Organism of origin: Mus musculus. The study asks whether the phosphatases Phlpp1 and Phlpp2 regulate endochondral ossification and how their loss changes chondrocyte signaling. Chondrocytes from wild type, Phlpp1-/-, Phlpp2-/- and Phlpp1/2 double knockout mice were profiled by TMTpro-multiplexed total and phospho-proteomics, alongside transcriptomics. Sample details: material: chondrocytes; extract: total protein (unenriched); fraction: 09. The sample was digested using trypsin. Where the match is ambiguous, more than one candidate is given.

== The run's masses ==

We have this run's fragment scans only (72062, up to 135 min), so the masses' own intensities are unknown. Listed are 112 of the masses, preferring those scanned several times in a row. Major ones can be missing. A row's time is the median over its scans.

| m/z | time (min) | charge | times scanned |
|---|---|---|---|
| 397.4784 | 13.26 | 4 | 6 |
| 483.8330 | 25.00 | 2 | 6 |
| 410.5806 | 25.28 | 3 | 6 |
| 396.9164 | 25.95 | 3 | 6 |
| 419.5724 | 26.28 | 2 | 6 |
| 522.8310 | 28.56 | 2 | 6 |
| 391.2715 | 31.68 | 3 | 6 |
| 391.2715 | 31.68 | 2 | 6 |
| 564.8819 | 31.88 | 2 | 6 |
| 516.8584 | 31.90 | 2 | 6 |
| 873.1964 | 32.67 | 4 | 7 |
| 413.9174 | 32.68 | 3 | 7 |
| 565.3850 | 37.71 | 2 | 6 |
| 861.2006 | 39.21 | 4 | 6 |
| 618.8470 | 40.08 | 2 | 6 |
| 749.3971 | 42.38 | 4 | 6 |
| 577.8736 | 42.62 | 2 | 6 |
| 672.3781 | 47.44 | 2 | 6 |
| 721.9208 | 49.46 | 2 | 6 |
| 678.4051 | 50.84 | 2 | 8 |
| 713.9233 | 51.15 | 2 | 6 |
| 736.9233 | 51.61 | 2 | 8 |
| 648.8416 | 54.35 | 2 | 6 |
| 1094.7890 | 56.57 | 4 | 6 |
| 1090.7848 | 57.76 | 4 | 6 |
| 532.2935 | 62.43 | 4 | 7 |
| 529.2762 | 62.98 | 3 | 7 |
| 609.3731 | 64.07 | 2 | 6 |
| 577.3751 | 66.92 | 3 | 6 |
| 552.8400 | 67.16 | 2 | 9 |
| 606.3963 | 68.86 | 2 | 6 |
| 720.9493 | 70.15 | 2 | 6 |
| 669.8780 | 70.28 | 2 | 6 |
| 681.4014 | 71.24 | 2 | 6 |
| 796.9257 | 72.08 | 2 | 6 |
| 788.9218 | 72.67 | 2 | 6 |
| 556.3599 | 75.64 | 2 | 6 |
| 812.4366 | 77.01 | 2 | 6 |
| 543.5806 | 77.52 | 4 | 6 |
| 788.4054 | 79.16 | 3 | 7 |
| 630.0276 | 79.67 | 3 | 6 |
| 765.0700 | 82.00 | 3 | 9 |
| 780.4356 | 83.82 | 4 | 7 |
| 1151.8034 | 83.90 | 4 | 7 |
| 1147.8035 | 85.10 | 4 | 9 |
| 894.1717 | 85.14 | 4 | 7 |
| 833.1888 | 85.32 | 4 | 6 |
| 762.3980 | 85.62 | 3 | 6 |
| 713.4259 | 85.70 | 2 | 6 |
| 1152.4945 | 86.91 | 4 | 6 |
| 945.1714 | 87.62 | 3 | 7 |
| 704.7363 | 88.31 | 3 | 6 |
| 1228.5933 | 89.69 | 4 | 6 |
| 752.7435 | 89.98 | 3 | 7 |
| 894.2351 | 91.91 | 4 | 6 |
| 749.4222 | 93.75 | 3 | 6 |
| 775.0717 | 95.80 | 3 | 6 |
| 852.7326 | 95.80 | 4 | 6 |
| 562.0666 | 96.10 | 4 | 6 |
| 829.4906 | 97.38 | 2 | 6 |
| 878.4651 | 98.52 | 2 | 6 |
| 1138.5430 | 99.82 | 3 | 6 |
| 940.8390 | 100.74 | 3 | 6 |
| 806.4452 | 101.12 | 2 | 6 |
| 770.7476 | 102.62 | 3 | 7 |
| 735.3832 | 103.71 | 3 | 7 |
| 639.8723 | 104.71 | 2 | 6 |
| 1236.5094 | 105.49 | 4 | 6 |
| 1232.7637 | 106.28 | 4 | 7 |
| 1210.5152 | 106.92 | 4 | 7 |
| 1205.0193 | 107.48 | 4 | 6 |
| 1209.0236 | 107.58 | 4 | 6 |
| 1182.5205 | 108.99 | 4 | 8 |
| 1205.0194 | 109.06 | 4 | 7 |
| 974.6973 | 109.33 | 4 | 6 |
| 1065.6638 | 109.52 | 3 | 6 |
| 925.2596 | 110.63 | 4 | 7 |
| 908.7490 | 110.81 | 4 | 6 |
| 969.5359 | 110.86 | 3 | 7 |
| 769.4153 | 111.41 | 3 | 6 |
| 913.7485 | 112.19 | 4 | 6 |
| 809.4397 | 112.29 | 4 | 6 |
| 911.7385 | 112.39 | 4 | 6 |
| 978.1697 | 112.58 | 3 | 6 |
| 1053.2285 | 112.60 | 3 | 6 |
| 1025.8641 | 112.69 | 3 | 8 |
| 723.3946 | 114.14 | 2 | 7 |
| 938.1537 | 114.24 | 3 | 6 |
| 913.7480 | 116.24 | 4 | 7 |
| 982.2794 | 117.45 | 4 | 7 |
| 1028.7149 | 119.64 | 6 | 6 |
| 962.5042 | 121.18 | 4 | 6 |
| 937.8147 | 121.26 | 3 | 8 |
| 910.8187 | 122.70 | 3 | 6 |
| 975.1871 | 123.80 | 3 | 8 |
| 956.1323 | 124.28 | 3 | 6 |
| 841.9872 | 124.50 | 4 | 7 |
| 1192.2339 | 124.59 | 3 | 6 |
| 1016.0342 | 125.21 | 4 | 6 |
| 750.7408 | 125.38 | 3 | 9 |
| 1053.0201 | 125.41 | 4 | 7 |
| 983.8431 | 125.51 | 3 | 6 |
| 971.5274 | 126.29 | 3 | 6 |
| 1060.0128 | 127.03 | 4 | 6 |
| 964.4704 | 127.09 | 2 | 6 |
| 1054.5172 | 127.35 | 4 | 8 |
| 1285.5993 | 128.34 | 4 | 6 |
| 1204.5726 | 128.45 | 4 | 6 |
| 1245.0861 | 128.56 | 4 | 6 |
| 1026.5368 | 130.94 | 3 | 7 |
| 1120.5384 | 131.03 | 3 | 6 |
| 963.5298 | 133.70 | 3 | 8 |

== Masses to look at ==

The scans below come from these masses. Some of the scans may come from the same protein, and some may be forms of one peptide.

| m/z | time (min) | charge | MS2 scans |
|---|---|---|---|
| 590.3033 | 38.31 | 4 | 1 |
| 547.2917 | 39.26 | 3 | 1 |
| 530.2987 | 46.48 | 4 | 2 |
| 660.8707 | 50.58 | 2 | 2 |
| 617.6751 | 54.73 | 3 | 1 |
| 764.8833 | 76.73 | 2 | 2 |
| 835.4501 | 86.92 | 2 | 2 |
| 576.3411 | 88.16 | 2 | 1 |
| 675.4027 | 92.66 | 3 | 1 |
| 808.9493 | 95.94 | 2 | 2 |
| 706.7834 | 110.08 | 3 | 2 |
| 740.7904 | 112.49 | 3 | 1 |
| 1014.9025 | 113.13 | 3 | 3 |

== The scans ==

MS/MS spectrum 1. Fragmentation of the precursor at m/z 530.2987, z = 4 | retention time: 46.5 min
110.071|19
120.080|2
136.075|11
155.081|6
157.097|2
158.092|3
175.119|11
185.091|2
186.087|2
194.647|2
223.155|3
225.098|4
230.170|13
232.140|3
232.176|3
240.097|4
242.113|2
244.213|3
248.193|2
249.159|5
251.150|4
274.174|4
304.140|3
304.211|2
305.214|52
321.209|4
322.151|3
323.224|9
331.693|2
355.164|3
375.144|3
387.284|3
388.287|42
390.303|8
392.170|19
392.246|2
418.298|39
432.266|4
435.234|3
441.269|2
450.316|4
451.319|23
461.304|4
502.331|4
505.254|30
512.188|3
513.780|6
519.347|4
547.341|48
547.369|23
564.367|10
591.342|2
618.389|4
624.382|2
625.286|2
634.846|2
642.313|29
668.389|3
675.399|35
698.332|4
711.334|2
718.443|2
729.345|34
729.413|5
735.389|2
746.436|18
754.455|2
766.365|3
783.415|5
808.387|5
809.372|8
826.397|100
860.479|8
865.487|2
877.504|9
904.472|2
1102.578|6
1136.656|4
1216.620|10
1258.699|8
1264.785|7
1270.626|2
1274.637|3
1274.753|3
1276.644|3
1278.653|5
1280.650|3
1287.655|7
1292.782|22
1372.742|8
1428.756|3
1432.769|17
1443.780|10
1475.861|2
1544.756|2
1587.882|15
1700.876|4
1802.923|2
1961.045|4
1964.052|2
What each peak is: y1 +R at 175.119; y2 +G at 232.140; y3 +C[Carbamidomethyl] at 392.170; y4 +L at 505.254; y5 +H at 642.313; y6 +S at 729.345; y7 +P at 826.397; y8 +K[TMTpro] at 1258.699; y9 +N at 1372.742; y10 +A at 1443.780; y12 +EQ at 1700.876; b1 +[TMTpro]-L at 418.298; b2 +E at 547.341; b3 +Q at 675.399; b4 +A at 746.436; b5 +N at 860.479; b6 +K[TMTpro] at 1292.782; y1-17 at 158.092; y3-17 at 375.144; y5-17 at 625.286; y6-18 at 711.334; y7-18 at 808.387; y7-17 at 809.372; b4-17 at 729.413; a1 at 390.303; a2 at 519.347; a4 at 718.443; a6 at 1264.785; int. PS-28 at 157.097; int. PS at 185.091; int. AN at 186.087; int. HL-28 at 223.155; int. SH at 225.098; int. HL at 251.150; int. PSH-18 at 304.140; int. PSH at 322.151; int. PSHL at 435.234; int. ANK[TMTpro] at 618.389; int. K[TMTpro]PSH at 754.455; immonium H at 110.071; intact tag at 305.214
Putative peptide: [TMTpro]-LEQANK[TMTpro]PSHLC[Carbamidomethyl]GR
How sure: 0.99

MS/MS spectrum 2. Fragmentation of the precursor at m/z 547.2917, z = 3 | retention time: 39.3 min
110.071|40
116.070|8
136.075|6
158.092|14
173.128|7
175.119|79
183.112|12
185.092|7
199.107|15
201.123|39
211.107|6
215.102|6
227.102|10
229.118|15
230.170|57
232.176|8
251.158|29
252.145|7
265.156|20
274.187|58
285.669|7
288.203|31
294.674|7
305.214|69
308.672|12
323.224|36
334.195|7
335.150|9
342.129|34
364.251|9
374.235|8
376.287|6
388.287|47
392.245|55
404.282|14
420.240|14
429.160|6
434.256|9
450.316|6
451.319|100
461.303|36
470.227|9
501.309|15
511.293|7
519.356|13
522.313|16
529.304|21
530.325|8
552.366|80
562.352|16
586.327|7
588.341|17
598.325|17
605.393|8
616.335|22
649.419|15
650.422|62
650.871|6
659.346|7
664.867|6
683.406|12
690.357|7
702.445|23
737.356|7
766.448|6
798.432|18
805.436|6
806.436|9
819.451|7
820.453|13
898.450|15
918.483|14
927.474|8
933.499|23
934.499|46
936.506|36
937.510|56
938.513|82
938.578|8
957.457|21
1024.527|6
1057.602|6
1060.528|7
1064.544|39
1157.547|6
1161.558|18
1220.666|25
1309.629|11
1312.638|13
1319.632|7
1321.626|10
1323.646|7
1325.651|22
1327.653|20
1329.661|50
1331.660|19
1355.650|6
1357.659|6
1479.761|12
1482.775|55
What each peak is: y1 +K[TMTpro] at 451.319; y2 +T at 552.366; y3 +M at 683.406; y4 +D at 798.432; y5 +E at 927.474; y6 +P at 1024.527; b1 +[TMTpro]-S at 392.245; b2 +H at 529.304; b2(2+) at 265.156; b3 +S at 616.335; b3(2+) at 308.672; b6 +PED at 957.457; b2-18 at 511.293; b3-18 at 598.325; b6-18(2+) at 470.227; a1 at 364.251; a2 at 501.309; a3 at 588.341; int. PED at 342.129; int. SPED at 429.160; immonium H at 110.071; intact tag at 305.214
Putative peptide: [TMTpro]-SHSPEDMTK[TMTpro]
How sure: 0.99

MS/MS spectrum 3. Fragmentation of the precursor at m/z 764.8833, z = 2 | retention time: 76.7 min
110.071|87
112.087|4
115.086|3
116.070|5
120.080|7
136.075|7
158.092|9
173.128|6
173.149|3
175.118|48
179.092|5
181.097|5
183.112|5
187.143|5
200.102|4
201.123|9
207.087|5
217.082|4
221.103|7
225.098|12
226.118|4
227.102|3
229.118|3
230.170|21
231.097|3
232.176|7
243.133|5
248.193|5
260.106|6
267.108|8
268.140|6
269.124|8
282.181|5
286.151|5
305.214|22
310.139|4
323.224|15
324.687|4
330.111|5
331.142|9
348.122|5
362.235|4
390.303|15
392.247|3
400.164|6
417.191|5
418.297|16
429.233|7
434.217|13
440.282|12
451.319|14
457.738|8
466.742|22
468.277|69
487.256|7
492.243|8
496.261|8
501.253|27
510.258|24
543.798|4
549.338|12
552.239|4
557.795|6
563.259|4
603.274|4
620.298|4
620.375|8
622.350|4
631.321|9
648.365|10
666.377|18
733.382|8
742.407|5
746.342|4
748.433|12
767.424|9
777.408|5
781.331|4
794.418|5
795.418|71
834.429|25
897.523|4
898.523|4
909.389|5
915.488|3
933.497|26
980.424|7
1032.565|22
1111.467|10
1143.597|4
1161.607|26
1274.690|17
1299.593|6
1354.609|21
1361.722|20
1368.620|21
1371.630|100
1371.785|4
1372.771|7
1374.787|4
What each peak is: y1 +R at 175.118; y3 +MQ at 434.217; y4 +E at 563.259; y6 +MS at 781.331; y7 +Q at 909.389; y8 +A at 980.424; y9 +M at 1111.467; b1 +[TMTpro]-I at 418.297; b2 +M at 549.338; b3 +A at 620.375; b4 +Q at 748.433; y1-17 at 158.092; y2-17 at 286.151; y3-17 at 417.191; a1 at 390.303; immonium R-17 at 112.087; intact tag at 305.214
Putative peptide: [TMTpro]-IMAQMSEMQR
How sure: 0.90

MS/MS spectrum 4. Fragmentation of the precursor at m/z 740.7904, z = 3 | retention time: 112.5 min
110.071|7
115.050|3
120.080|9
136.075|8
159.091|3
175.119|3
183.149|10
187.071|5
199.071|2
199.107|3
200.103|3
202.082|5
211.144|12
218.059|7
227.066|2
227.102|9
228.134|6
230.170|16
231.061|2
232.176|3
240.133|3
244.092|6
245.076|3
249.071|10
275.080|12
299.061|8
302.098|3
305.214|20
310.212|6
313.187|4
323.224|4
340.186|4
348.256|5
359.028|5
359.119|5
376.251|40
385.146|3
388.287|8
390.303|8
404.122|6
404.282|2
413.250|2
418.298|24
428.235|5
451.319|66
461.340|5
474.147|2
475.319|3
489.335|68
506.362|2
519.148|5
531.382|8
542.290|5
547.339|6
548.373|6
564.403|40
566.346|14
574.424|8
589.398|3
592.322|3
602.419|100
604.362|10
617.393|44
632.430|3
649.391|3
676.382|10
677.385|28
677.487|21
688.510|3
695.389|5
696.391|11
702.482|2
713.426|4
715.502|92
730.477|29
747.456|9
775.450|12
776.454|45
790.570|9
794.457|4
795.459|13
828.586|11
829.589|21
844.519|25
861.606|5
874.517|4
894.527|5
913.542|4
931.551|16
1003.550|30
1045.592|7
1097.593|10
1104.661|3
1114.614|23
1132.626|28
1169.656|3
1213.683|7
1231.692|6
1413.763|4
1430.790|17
What each peak is: y1 +K[TMTpro] at 451.319; y2 +L at 564.403; y3 +L at 677.487; y4 +L at 790.570; y5 +A at 861.606; b1 +[TMTpro]-A at 376.251; b2 +I at 489.335; b3 +Q at 617.393; b4 +L at 730.477; b5 +N at 844.519; b6 +S at 931.551; b7 +N at 1045.592; b8 +S at 1132.626; b9 +V at 1231.692; b11 +QA at 1430.790; b6-18 at 913.542; b8-18 at 1114.614; b9-18 at 1213.683; b11-17 at 1413.763; a1 at 348.256; a2 at 461.340; a3 at 589.398; a4 at 702.482; int. QAL at 313.187; intact tag at 305.214
Putative peptide: [TMTpro]-AIQLNSNSVQALLLK[TMTpro]
How sure: 0.99
Apparently also in the isolation window: [TMTpro]-IEEVPELPLVVEDK[TMTpro]/3 at m/z 739.77, with b2 at 547.339; y2 at 566.346; b3 at 676.382; y3 at 695.389; b4 at 775.450; y4 at 794.457

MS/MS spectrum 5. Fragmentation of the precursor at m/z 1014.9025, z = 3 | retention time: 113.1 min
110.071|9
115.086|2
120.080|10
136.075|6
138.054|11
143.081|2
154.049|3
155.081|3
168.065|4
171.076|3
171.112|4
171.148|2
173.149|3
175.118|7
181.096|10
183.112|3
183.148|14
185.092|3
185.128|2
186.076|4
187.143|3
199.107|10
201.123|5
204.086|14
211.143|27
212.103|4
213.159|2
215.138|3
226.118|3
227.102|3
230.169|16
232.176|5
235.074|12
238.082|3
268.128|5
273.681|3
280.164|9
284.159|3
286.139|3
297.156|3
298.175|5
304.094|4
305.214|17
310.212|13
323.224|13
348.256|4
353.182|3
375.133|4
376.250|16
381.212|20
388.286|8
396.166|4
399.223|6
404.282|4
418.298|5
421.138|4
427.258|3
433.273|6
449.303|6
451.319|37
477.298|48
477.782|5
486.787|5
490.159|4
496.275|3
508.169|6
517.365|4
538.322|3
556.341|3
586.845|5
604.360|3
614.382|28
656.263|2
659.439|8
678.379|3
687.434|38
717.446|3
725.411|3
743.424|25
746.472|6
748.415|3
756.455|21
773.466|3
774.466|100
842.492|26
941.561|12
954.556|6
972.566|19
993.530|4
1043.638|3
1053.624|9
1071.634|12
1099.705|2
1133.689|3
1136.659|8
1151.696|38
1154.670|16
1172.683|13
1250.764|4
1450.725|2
What each peak is: y1 +K[TMTpro] at 451.319; y2 +Y at 614.382; y3 +E at 743.424; y4 +V at 842.492; y5 +V at 941.561; y7 +PL at 1151.696; y8 +V at 1250.764; b1 +[TMTpro]-A at 376.250; b2 +T at 477.298; b4 +PL at 687.434; b5 +S at 774.466; b7 +PT at 972.566; b8 +V at 1071.634; b9 +T at 1172.683; y3-18 at 725.411; y7-18 at 1133.689; b3-18 at 556.341; b5-18 at 756.455; b7-18 at 954.556; b8-18 at 1053.624; b9-18 at 1154.670; a1 at 348.256; a2 at 449.303; a4 at 659.439; a5 at 746.472; a8 at 1043.638; int. TP-28 at 171.112; int. TP-18 at 181.096; int. LS-18 at 183.112; int. PL-28 at 183.148; int. SP at 185.092; int. TL-28 at 187.143; int. TP at 199.107; int. LS at 201.123; int. PL at 211.143; int. LV at 213.159; int. TL at 215.138; int. SM[Oxidation] at 235.074; int. SPT-18 at 268.128; int. PLS-18 at 280.164; int. SPT at 286.139; int. PLS at 298.175; int. VPL at 310.212; int. TPLS at 399.223; int. M[Oxidation]SAD at 421.138; int. PLSPT at 496.275; int. PLVVE at 538.322; immonium Y at 136.075; intact tag at 305.214
Putative peptide: [TMTpro]-ATPLSPTVTLSM[Oxidation]SADVPLVVEYK[TMTpro]
How sure: 0.99

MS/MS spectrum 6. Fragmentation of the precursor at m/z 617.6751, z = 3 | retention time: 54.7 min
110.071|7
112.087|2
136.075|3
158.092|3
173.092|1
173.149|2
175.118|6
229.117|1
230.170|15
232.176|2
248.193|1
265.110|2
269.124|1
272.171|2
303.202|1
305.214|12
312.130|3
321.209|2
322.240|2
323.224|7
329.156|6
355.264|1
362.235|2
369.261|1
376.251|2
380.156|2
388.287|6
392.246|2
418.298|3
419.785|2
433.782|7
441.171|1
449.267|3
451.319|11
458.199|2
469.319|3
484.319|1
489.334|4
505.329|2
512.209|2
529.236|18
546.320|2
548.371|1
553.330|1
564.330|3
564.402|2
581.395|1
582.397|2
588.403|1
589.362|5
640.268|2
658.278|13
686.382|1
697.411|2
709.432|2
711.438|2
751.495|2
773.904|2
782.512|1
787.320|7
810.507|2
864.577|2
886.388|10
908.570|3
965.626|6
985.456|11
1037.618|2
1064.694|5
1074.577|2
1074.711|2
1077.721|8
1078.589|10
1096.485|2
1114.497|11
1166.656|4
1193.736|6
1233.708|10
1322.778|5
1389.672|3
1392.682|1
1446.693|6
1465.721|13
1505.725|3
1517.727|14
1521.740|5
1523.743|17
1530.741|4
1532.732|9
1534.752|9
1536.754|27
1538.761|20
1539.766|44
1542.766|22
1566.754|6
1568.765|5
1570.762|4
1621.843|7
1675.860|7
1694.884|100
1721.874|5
What each peak is: y1 +R at 175.118; y3 +N[Ammonia-loss]G at 329.156; y4 +E at 458.199; y5 +A at 529.236; y6 +E at 658.278; y7 +E at 787.320; y8 +V at 886.388; y9 +V at 985.456; y10 +E at 1114.497; b1(2+) +[TMTpro]-K[TMTpro] at 369.261; b2(2+) +E at 433.782; b3 +V at 965.626; b4 +V at 1064.694; b5 +E at 1193.736; b6 +E at 1322.778; b7(2+) +A at 697.411; y1-17 at 158.092; y3-17 at 312.130; y4-17 at 441.171; y5-17 at 512.209; y6-18 at 640.268; y10-18 at 1096.485; immonium R-17 at 112.087; intact tag at 305.214
Putative peptide: [TMTpro]-K[TMTpro]EVVEEAEN[Ammonia-loss]GR
How sure: 0.75

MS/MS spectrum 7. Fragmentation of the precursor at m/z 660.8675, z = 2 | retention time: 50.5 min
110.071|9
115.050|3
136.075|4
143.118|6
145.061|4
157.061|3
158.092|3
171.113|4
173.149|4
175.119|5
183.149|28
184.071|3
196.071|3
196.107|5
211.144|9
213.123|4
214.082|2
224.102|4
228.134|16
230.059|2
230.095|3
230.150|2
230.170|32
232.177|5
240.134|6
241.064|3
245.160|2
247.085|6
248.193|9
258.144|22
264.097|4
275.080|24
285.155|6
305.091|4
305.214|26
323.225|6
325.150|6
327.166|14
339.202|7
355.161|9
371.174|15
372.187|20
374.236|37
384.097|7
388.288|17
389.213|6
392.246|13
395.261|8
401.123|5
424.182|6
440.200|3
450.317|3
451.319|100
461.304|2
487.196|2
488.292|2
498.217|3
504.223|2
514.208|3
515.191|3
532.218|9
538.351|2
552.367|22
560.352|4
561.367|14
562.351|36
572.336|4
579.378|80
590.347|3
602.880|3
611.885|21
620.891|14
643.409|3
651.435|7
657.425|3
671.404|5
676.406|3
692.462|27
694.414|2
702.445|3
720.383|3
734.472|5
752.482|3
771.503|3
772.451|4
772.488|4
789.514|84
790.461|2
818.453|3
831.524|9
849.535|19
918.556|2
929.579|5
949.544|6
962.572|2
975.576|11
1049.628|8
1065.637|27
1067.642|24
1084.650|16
What each peak is: y1 +K[TMTpro] at 451.319; y2 +Q at 579.378; y3 +I at 692.462; y4 +P at 789.514; y4(2+) at 395.261; y5 +C[Carbamidomethyl] at 949.544; b2 +SG at 145.061; b3 +I at 258.144; b4 +N at 372.187; b5 +C[Carbamidomethyl] at 532.218; y2-18 at 561.367; y2-17 at 562.351; y4-18 at 771.503; y4-17 at 772.488; b3-18 at 240.134; b4-17 at 355.161; b5-18 at 514.208; b5-17 at 515.191; a3 at 230.150; a5 at 504.223; int. GIN at 285.155; int. PIQ at 339.202; int. C[Carbamidomethyl]PI at 371.174; intact tag at 305.214
Putative peptide: SGINC[Carbamidomethyl]PIQK[TMTpro]
How sure: 0.99

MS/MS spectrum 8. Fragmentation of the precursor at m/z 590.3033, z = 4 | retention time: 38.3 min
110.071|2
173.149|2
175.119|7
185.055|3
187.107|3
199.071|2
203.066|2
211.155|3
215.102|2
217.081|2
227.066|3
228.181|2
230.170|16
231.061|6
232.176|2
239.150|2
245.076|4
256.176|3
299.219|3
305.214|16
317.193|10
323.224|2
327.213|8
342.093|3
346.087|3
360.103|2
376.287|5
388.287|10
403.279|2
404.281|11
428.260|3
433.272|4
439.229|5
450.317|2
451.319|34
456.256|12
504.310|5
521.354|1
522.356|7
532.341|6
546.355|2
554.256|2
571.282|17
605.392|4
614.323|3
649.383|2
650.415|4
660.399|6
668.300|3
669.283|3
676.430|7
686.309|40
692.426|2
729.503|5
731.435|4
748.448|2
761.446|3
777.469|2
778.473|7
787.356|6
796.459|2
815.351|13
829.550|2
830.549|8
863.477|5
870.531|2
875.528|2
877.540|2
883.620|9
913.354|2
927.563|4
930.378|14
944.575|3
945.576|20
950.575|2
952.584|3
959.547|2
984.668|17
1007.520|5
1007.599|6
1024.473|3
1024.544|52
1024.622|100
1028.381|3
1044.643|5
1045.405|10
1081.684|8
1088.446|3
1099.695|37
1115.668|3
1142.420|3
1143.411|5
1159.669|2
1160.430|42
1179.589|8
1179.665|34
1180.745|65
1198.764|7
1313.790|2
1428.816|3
What each peak is: y1 +K[TMTpro] at 451.319; y2 +K[TMTpro] at 883.620; y3 +T at 984.668; y4 +D at 1099.695; y5 +V at 1198.764; y6 +D at 1313.790; y7 +D at 1428.816; b2 +RV at 256.176; b3 +A at 327.213; b4 +E at 456.256; b5 +D at 571.282; b6 +D at 686.309; b7 +E at 815.351; b8 +D at 930.378; b9 +D at 1045.405; b10 +D at 1160.430; y4-18 at 1081.684; y5-18 at 1180.745; b2-17 at 239.150; b4-17 at 439.229; b5-17 at 554.256; b6-18 at 668.300; b6-17 at 669.283; b8-17 at 913.354; b9-17 at 1028.381; b10-18 at 1142.420; b10-17 at 1143.411; a2 at 228.181; a3 at 299.219; a4 at 428.260; a7 at 787.356; int. DV-28 at 187.107; int. DT-18 at 199.071; int. DD-28 at 203.066; int. DV at 215.102; int. DT at 217.081; int. ED-18 at 227.066; int. DD at 231.061; int. ED at 245.076; int. EDD-18 at 342.093; int. DDD at 346.087; int. EDD at 360.103; int. DTK[TMTpro] at 649.383; int. VDTK[TMTpro] at 748.448; intact tag at 305.214
Putative peptide: RVAEDDEDDDVDTK[TMTpro]K[TMTpro]
How sure: 0.99

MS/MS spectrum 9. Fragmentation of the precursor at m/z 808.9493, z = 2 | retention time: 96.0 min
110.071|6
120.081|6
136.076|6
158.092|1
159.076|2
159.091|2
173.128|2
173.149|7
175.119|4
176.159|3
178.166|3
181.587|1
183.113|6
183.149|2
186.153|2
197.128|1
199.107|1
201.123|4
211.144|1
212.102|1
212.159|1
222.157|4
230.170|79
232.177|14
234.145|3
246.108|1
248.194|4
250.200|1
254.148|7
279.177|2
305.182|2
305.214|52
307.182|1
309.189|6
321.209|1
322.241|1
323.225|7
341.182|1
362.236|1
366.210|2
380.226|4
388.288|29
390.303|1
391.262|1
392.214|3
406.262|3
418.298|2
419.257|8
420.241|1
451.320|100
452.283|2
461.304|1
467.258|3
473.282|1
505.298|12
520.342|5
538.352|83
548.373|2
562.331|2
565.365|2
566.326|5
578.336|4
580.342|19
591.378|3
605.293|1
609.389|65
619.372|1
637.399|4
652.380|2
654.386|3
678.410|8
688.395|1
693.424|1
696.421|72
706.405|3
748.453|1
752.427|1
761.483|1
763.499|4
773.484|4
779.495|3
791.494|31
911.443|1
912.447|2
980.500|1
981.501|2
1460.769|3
What each peak is: y1 +K[TMTpro] at 451.320; y2 +W at 637.399; y3 +D at 752.427; b1 +[TMTpro]-N at 419.257; b2 +F at 566.326; b6 at 980.500; a1 at 391.262; immonium F at 120.081; immonium W at 159.091; intact tag at 305.214
Putative peptide: [TMTpro]-NFLEGDWK[TMTpro]
How sure: 0.35

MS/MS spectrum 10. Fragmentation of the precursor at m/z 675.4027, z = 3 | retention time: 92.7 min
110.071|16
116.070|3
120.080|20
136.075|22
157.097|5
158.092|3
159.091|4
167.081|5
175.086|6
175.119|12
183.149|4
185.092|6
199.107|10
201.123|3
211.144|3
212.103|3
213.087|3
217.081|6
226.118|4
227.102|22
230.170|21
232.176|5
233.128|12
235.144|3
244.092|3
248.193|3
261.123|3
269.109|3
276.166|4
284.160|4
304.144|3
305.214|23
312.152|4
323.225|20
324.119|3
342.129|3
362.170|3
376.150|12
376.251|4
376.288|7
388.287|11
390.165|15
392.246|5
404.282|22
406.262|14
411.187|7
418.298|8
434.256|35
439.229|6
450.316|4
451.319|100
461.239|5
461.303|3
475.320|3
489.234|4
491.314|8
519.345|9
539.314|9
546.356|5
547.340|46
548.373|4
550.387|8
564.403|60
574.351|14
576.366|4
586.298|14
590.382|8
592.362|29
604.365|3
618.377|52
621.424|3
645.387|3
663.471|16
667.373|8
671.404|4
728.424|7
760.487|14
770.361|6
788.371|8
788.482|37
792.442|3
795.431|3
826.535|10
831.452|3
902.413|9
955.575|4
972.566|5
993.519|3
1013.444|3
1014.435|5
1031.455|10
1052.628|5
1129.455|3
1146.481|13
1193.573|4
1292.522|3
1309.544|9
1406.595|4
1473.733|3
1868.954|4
What each peak is: y1 +K[TMTpro] at 451.319; y2 +I at 564.403; y3 +V at 663.471; y4 +Y at 826.535; y5 +E at 955.575; y6 +P at 1052.628; b1 +[TMTpro]-V at 404.282; b2 +S at 491.314; b3 +T at 592.362; b5 +PV at 788.482; b7 +PS at 972.566; b3-18 at 574.351; b4-18 at 671.404; a1 at 376.288; a5 at 760.487; int. VPS at 284.160; int. PEY at 390.165; int. PSPE at 411.187; int. PEYV at 489.234; immonium Y at 136.075; intact tag at 305.214
Putative peptide: [TMTpro]-VSTPVPSPEYVIK[TMTpro]
How sure: 0.99

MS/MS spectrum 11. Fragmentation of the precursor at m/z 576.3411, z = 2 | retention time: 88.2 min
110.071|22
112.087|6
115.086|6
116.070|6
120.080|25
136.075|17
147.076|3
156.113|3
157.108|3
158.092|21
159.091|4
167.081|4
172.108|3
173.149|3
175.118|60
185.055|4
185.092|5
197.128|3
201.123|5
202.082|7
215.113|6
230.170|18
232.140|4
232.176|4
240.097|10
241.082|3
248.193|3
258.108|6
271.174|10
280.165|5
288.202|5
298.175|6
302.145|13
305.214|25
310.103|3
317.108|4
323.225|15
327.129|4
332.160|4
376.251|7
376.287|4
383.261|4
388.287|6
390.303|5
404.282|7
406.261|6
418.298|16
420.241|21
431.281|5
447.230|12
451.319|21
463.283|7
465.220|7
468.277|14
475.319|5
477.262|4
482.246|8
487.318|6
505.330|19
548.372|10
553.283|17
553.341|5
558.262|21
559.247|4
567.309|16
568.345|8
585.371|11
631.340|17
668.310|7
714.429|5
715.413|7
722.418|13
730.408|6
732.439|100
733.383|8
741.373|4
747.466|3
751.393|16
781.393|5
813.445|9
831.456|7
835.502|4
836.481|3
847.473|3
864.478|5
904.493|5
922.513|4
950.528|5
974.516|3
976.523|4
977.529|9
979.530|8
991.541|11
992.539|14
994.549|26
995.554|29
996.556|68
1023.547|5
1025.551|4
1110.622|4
What each peak is: y1 +R at 175.118; y2 +L at 288.202; y5 +PSI at 585.371; y6 +F at 732.439; b1 +[TMTpro]-D at 420.241; b2 +F at 567.309; b4 +PS at 751.393; b5 +I at 864.478; y1-18 at 157.108; y1-17 at 158.092; y2-17 at 271.174; y5-17 at 568.345; y6-18 at 714.429; y6-17 at 715.413; b4-18 at 733.383; a5 at 836.481; int. PSI-18 at 280.165; int. PSI at 298.175; int. FPS at 332.160; immonium R-17 at 112.087; immonium F at 120.080; intact tag at 305.214
Putative peptide: [TMTpro]-DFPSILR
How sure: 0.90

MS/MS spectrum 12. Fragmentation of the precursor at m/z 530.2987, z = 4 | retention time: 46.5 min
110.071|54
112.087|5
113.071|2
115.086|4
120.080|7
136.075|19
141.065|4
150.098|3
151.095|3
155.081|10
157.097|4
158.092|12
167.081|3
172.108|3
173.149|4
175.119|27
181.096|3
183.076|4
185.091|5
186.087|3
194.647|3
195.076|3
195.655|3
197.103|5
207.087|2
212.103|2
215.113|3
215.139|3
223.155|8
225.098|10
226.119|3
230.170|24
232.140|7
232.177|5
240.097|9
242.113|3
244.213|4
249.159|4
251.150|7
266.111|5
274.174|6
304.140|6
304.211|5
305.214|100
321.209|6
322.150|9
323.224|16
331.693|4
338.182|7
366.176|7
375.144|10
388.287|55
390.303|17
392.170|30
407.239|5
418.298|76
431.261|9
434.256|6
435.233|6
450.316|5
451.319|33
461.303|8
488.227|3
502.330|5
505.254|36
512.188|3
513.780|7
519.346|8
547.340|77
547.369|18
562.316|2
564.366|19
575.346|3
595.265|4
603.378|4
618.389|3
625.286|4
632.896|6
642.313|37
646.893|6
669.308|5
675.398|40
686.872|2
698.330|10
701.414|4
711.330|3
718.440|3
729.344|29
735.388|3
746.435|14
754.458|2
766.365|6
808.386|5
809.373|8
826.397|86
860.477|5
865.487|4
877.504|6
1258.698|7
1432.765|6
The same precursor as scan 1 and at about the same time. The peaks in common include that scan's y1, y2, y3, y4, y5, y6, y7 and y8.
What each peak is: y1 +R at 175.119; y2 +G at 232.140; y3 +C[Carbamidomethyl] at 392.170; y4 +L at 505.254; y5 +H at 642.313; y6 +S at 729.344; y7 +P at 826.397; y8 +K[TMTpro] at 1258.698; y9(2+) +N at 686.872; b1 +[TMTpro]-L at 418.298; b2 +E at 547.340; b3 +Q at 675.398; b4 +A at 746.435; b5 +N at 860.477; b6(2+) +K[TMTpro] at 646.893; y1-17 at 158.092; y2-17 at 215.113; y3-17 at 375.144; y4-17 at 488.227; y5-17 at 625.286; y6-18 at 711.330; y7-18 at 808.386; y7-17 at 809.373; a1 at 390.303; a2 at 519.346; a4 at 718.440; int. PS-28 at 157.097; int. PS-18 at 167.081; int. PS at 185.091; int. AN at 186.087; int. SH-28 at 197.103; int. SH-18 at 207.087; int. HL-28 at 223.155; int. SH at 225.098; int. HL at 251.150; int. PSH-18 at 304.140; int. PSH at 322.150; int. SHL at 338.182; int. PSHL at 435.233; int. PSHLC[Carbamidomethyl] at 595.265; int. ANK[TMTpro] at 618.389; immonium H at 110.071; immonium R-17 at 112.087; intact tag at 305.214
Putative peptide: [TMTpro]-LEQANK[TMTpro]PSHLC[Carbamidomethyl]GR
How sure: 0.99

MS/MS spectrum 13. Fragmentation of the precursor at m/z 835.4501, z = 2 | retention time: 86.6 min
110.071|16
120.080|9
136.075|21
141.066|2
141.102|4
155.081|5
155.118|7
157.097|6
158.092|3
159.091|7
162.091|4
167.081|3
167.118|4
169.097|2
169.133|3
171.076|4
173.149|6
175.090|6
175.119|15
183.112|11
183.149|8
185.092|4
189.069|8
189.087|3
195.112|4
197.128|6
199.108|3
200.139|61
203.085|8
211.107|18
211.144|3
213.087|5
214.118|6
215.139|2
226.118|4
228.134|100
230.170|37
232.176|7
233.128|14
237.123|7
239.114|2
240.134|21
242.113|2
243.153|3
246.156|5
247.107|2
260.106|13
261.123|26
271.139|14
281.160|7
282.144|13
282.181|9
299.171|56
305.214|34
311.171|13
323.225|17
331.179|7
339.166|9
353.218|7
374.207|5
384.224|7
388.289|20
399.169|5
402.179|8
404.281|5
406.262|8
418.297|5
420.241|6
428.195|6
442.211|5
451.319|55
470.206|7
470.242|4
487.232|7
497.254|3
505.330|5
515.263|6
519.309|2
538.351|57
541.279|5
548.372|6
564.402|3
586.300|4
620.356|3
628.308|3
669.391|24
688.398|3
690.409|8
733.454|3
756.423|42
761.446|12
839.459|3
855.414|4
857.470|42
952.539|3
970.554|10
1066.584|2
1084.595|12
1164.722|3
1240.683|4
What each peak is: y1 +K[TMTpro] at 451.319; y2 +S at 538.351; y3 +M at 669.391; y4 +S at 756.423; y5 +T at 857.470; y6 +L at 970.554; y7 +N at 1084.595; y9 +GV at 1240.683; b2 +NL at 228.134; b3 +A at 299.171; b5 +MG at 487.232; b6 +V at 586.300; y5-18 at 839.459; y6-18 at 952.539; y7-18 at 1066.584; b2-17 at 211.107; b3-18 at 281.160; b3-17 at 282.144; b5-17 at 470.206; a2 at 200.139; int. GV at 157.097; int. TS-18 at 171.076; int. AM-28 at 175.090; int. MG at 189.069; int. TS at 189.087; int. LT-18 at 197.128; int. AM at 203.085; int. VN at 214.118; int. LT at 215.139; int. AMG at 260.106; int. GVN at 271.139; int. GVNL at 384.224; int. MGVN at 402.179; intact tag at 305.214
Putative peptide: NLAMGVNLTSMSK[TMTpro]
How sure: 0.99

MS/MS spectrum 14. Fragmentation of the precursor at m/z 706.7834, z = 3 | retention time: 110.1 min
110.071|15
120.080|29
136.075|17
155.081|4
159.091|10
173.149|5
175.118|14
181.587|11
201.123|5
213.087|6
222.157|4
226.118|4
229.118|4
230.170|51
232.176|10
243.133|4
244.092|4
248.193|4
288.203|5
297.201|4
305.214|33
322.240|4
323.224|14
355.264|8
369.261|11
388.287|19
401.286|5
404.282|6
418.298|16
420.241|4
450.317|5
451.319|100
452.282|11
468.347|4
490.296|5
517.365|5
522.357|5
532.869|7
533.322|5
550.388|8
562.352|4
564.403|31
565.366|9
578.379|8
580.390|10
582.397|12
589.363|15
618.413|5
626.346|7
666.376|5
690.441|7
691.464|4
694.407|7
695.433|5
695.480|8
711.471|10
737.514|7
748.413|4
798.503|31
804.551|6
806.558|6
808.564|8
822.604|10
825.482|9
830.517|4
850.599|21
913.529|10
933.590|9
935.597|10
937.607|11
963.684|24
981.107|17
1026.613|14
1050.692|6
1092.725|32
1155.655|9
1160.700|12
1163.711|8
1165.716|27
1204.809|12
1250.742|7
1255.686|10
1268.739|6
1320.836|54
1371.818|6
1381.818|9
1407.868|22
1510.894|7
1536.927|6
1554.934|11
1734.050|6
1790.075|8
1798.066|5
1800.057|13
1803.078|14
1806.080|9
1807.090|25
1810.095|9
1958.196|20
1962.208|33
What each peak is: y1 +K[TMTpro] at 451.319; y2 +L at 564.403; y3 +F at 711.471; y4 +S at 798.503; y5 +D at 913.529; y6 +L at 1026.613; y7 +E at 1155.655; y8 +L at 1268.739; y9 +L at 1381.818; b1 +[TMTpro]-K[TMTpro] at 737.514; b1(2+) at 369.261; b2 +L at 850.599; b3 +L at 963.684; b4 +E at 1092.725; b6 +LD at 1320.836; b7 +S at 1407.868; b8 +F at 1554.934; b7-18(2+) at 695.433; b8-18 at 1536.927; a2 at 822.604; immonium F at 120.080; intact tag at 305.214
Putative peptide: [TMTpro]-K[TMTpro]LLELDSFLK[TMTpro]
How sure: 0.99

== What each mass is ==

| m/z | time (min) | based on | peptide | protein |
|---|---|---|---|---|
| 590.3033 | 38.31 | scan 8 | RVAEDDEDDDVDTK[TMTpro]K[TMTpro] | Ptma |
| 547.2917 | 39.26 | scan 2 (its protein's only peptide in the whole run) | [TMTpro]-SHSPEDMTK[TMTpro] | Abhd13 (rests on one peptide) |
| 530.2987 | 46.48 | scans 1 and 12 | [TMTpro]-LEQANK[TMTpro]PSHLC[Carbamidomethyl]GR | Ubr2 |
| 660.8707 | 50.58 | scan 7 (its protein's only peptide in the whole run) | SGINC[Carbamidomethyl]PIQK[TMTpro] | Npc2 (rests on one peptide) |
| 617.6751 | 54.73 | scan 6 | [TMTpro]-K[TMTpro]EVVEEAEN[Ammonia-loss]GR (uncertain) | Ptma, if the peptide is right |
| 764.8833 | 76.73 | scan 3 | [TMTpro]-IMAQMSEMQR | Ubr2 |
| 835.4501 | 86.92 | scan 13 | NLAMGVNLTSMSK[TMTpro] | Pcna |
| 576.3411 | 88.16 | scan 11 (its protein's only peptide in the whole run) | [TMTpro]-DFPSILR | Myd88 (rests on one peptide) |
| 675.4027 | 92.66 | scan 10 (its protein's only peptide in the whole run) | [TMTpro]-VSTPVPSPEYVIK[TMTpro] | Suco (rests on one peptide) |
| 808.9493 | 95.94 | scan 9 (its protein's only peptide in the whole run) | [TMTpro]-NFLEGDWK[TMTpro] (only a guess) | Sh3glb2, if the peptide is right (rests on one peptide) |
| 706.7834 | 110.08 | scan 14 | [TMTpro]-K[TMTpro]LLELDSFLK[TMTpro] | Psme3 |
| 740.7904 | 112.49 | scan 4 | [TMTpro]-AIQLNSNSVQALLLK[TMTpro] | Anapc7 |
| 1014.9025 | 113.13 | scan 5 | [TMTpro]-ATPLSPTVTLSM[Oxidation]SADVPLVVEYK[TMTpro] | Pcna |

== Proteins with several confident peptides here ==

- Scans 1, 3 and 12: 2 peptides of E3 ubiquitin-protein ligase UBR2 (Ubr2, Q6WKZ8). These scans cover residues 89-101 and 1045-1054 of its 1755 residues.
- Scans 5 and 13: 2 peptides of Proliferating cell nuclear antigen (Pcna, P17918). These scans cover residues 65-77 and 218-240 of its 261 residues.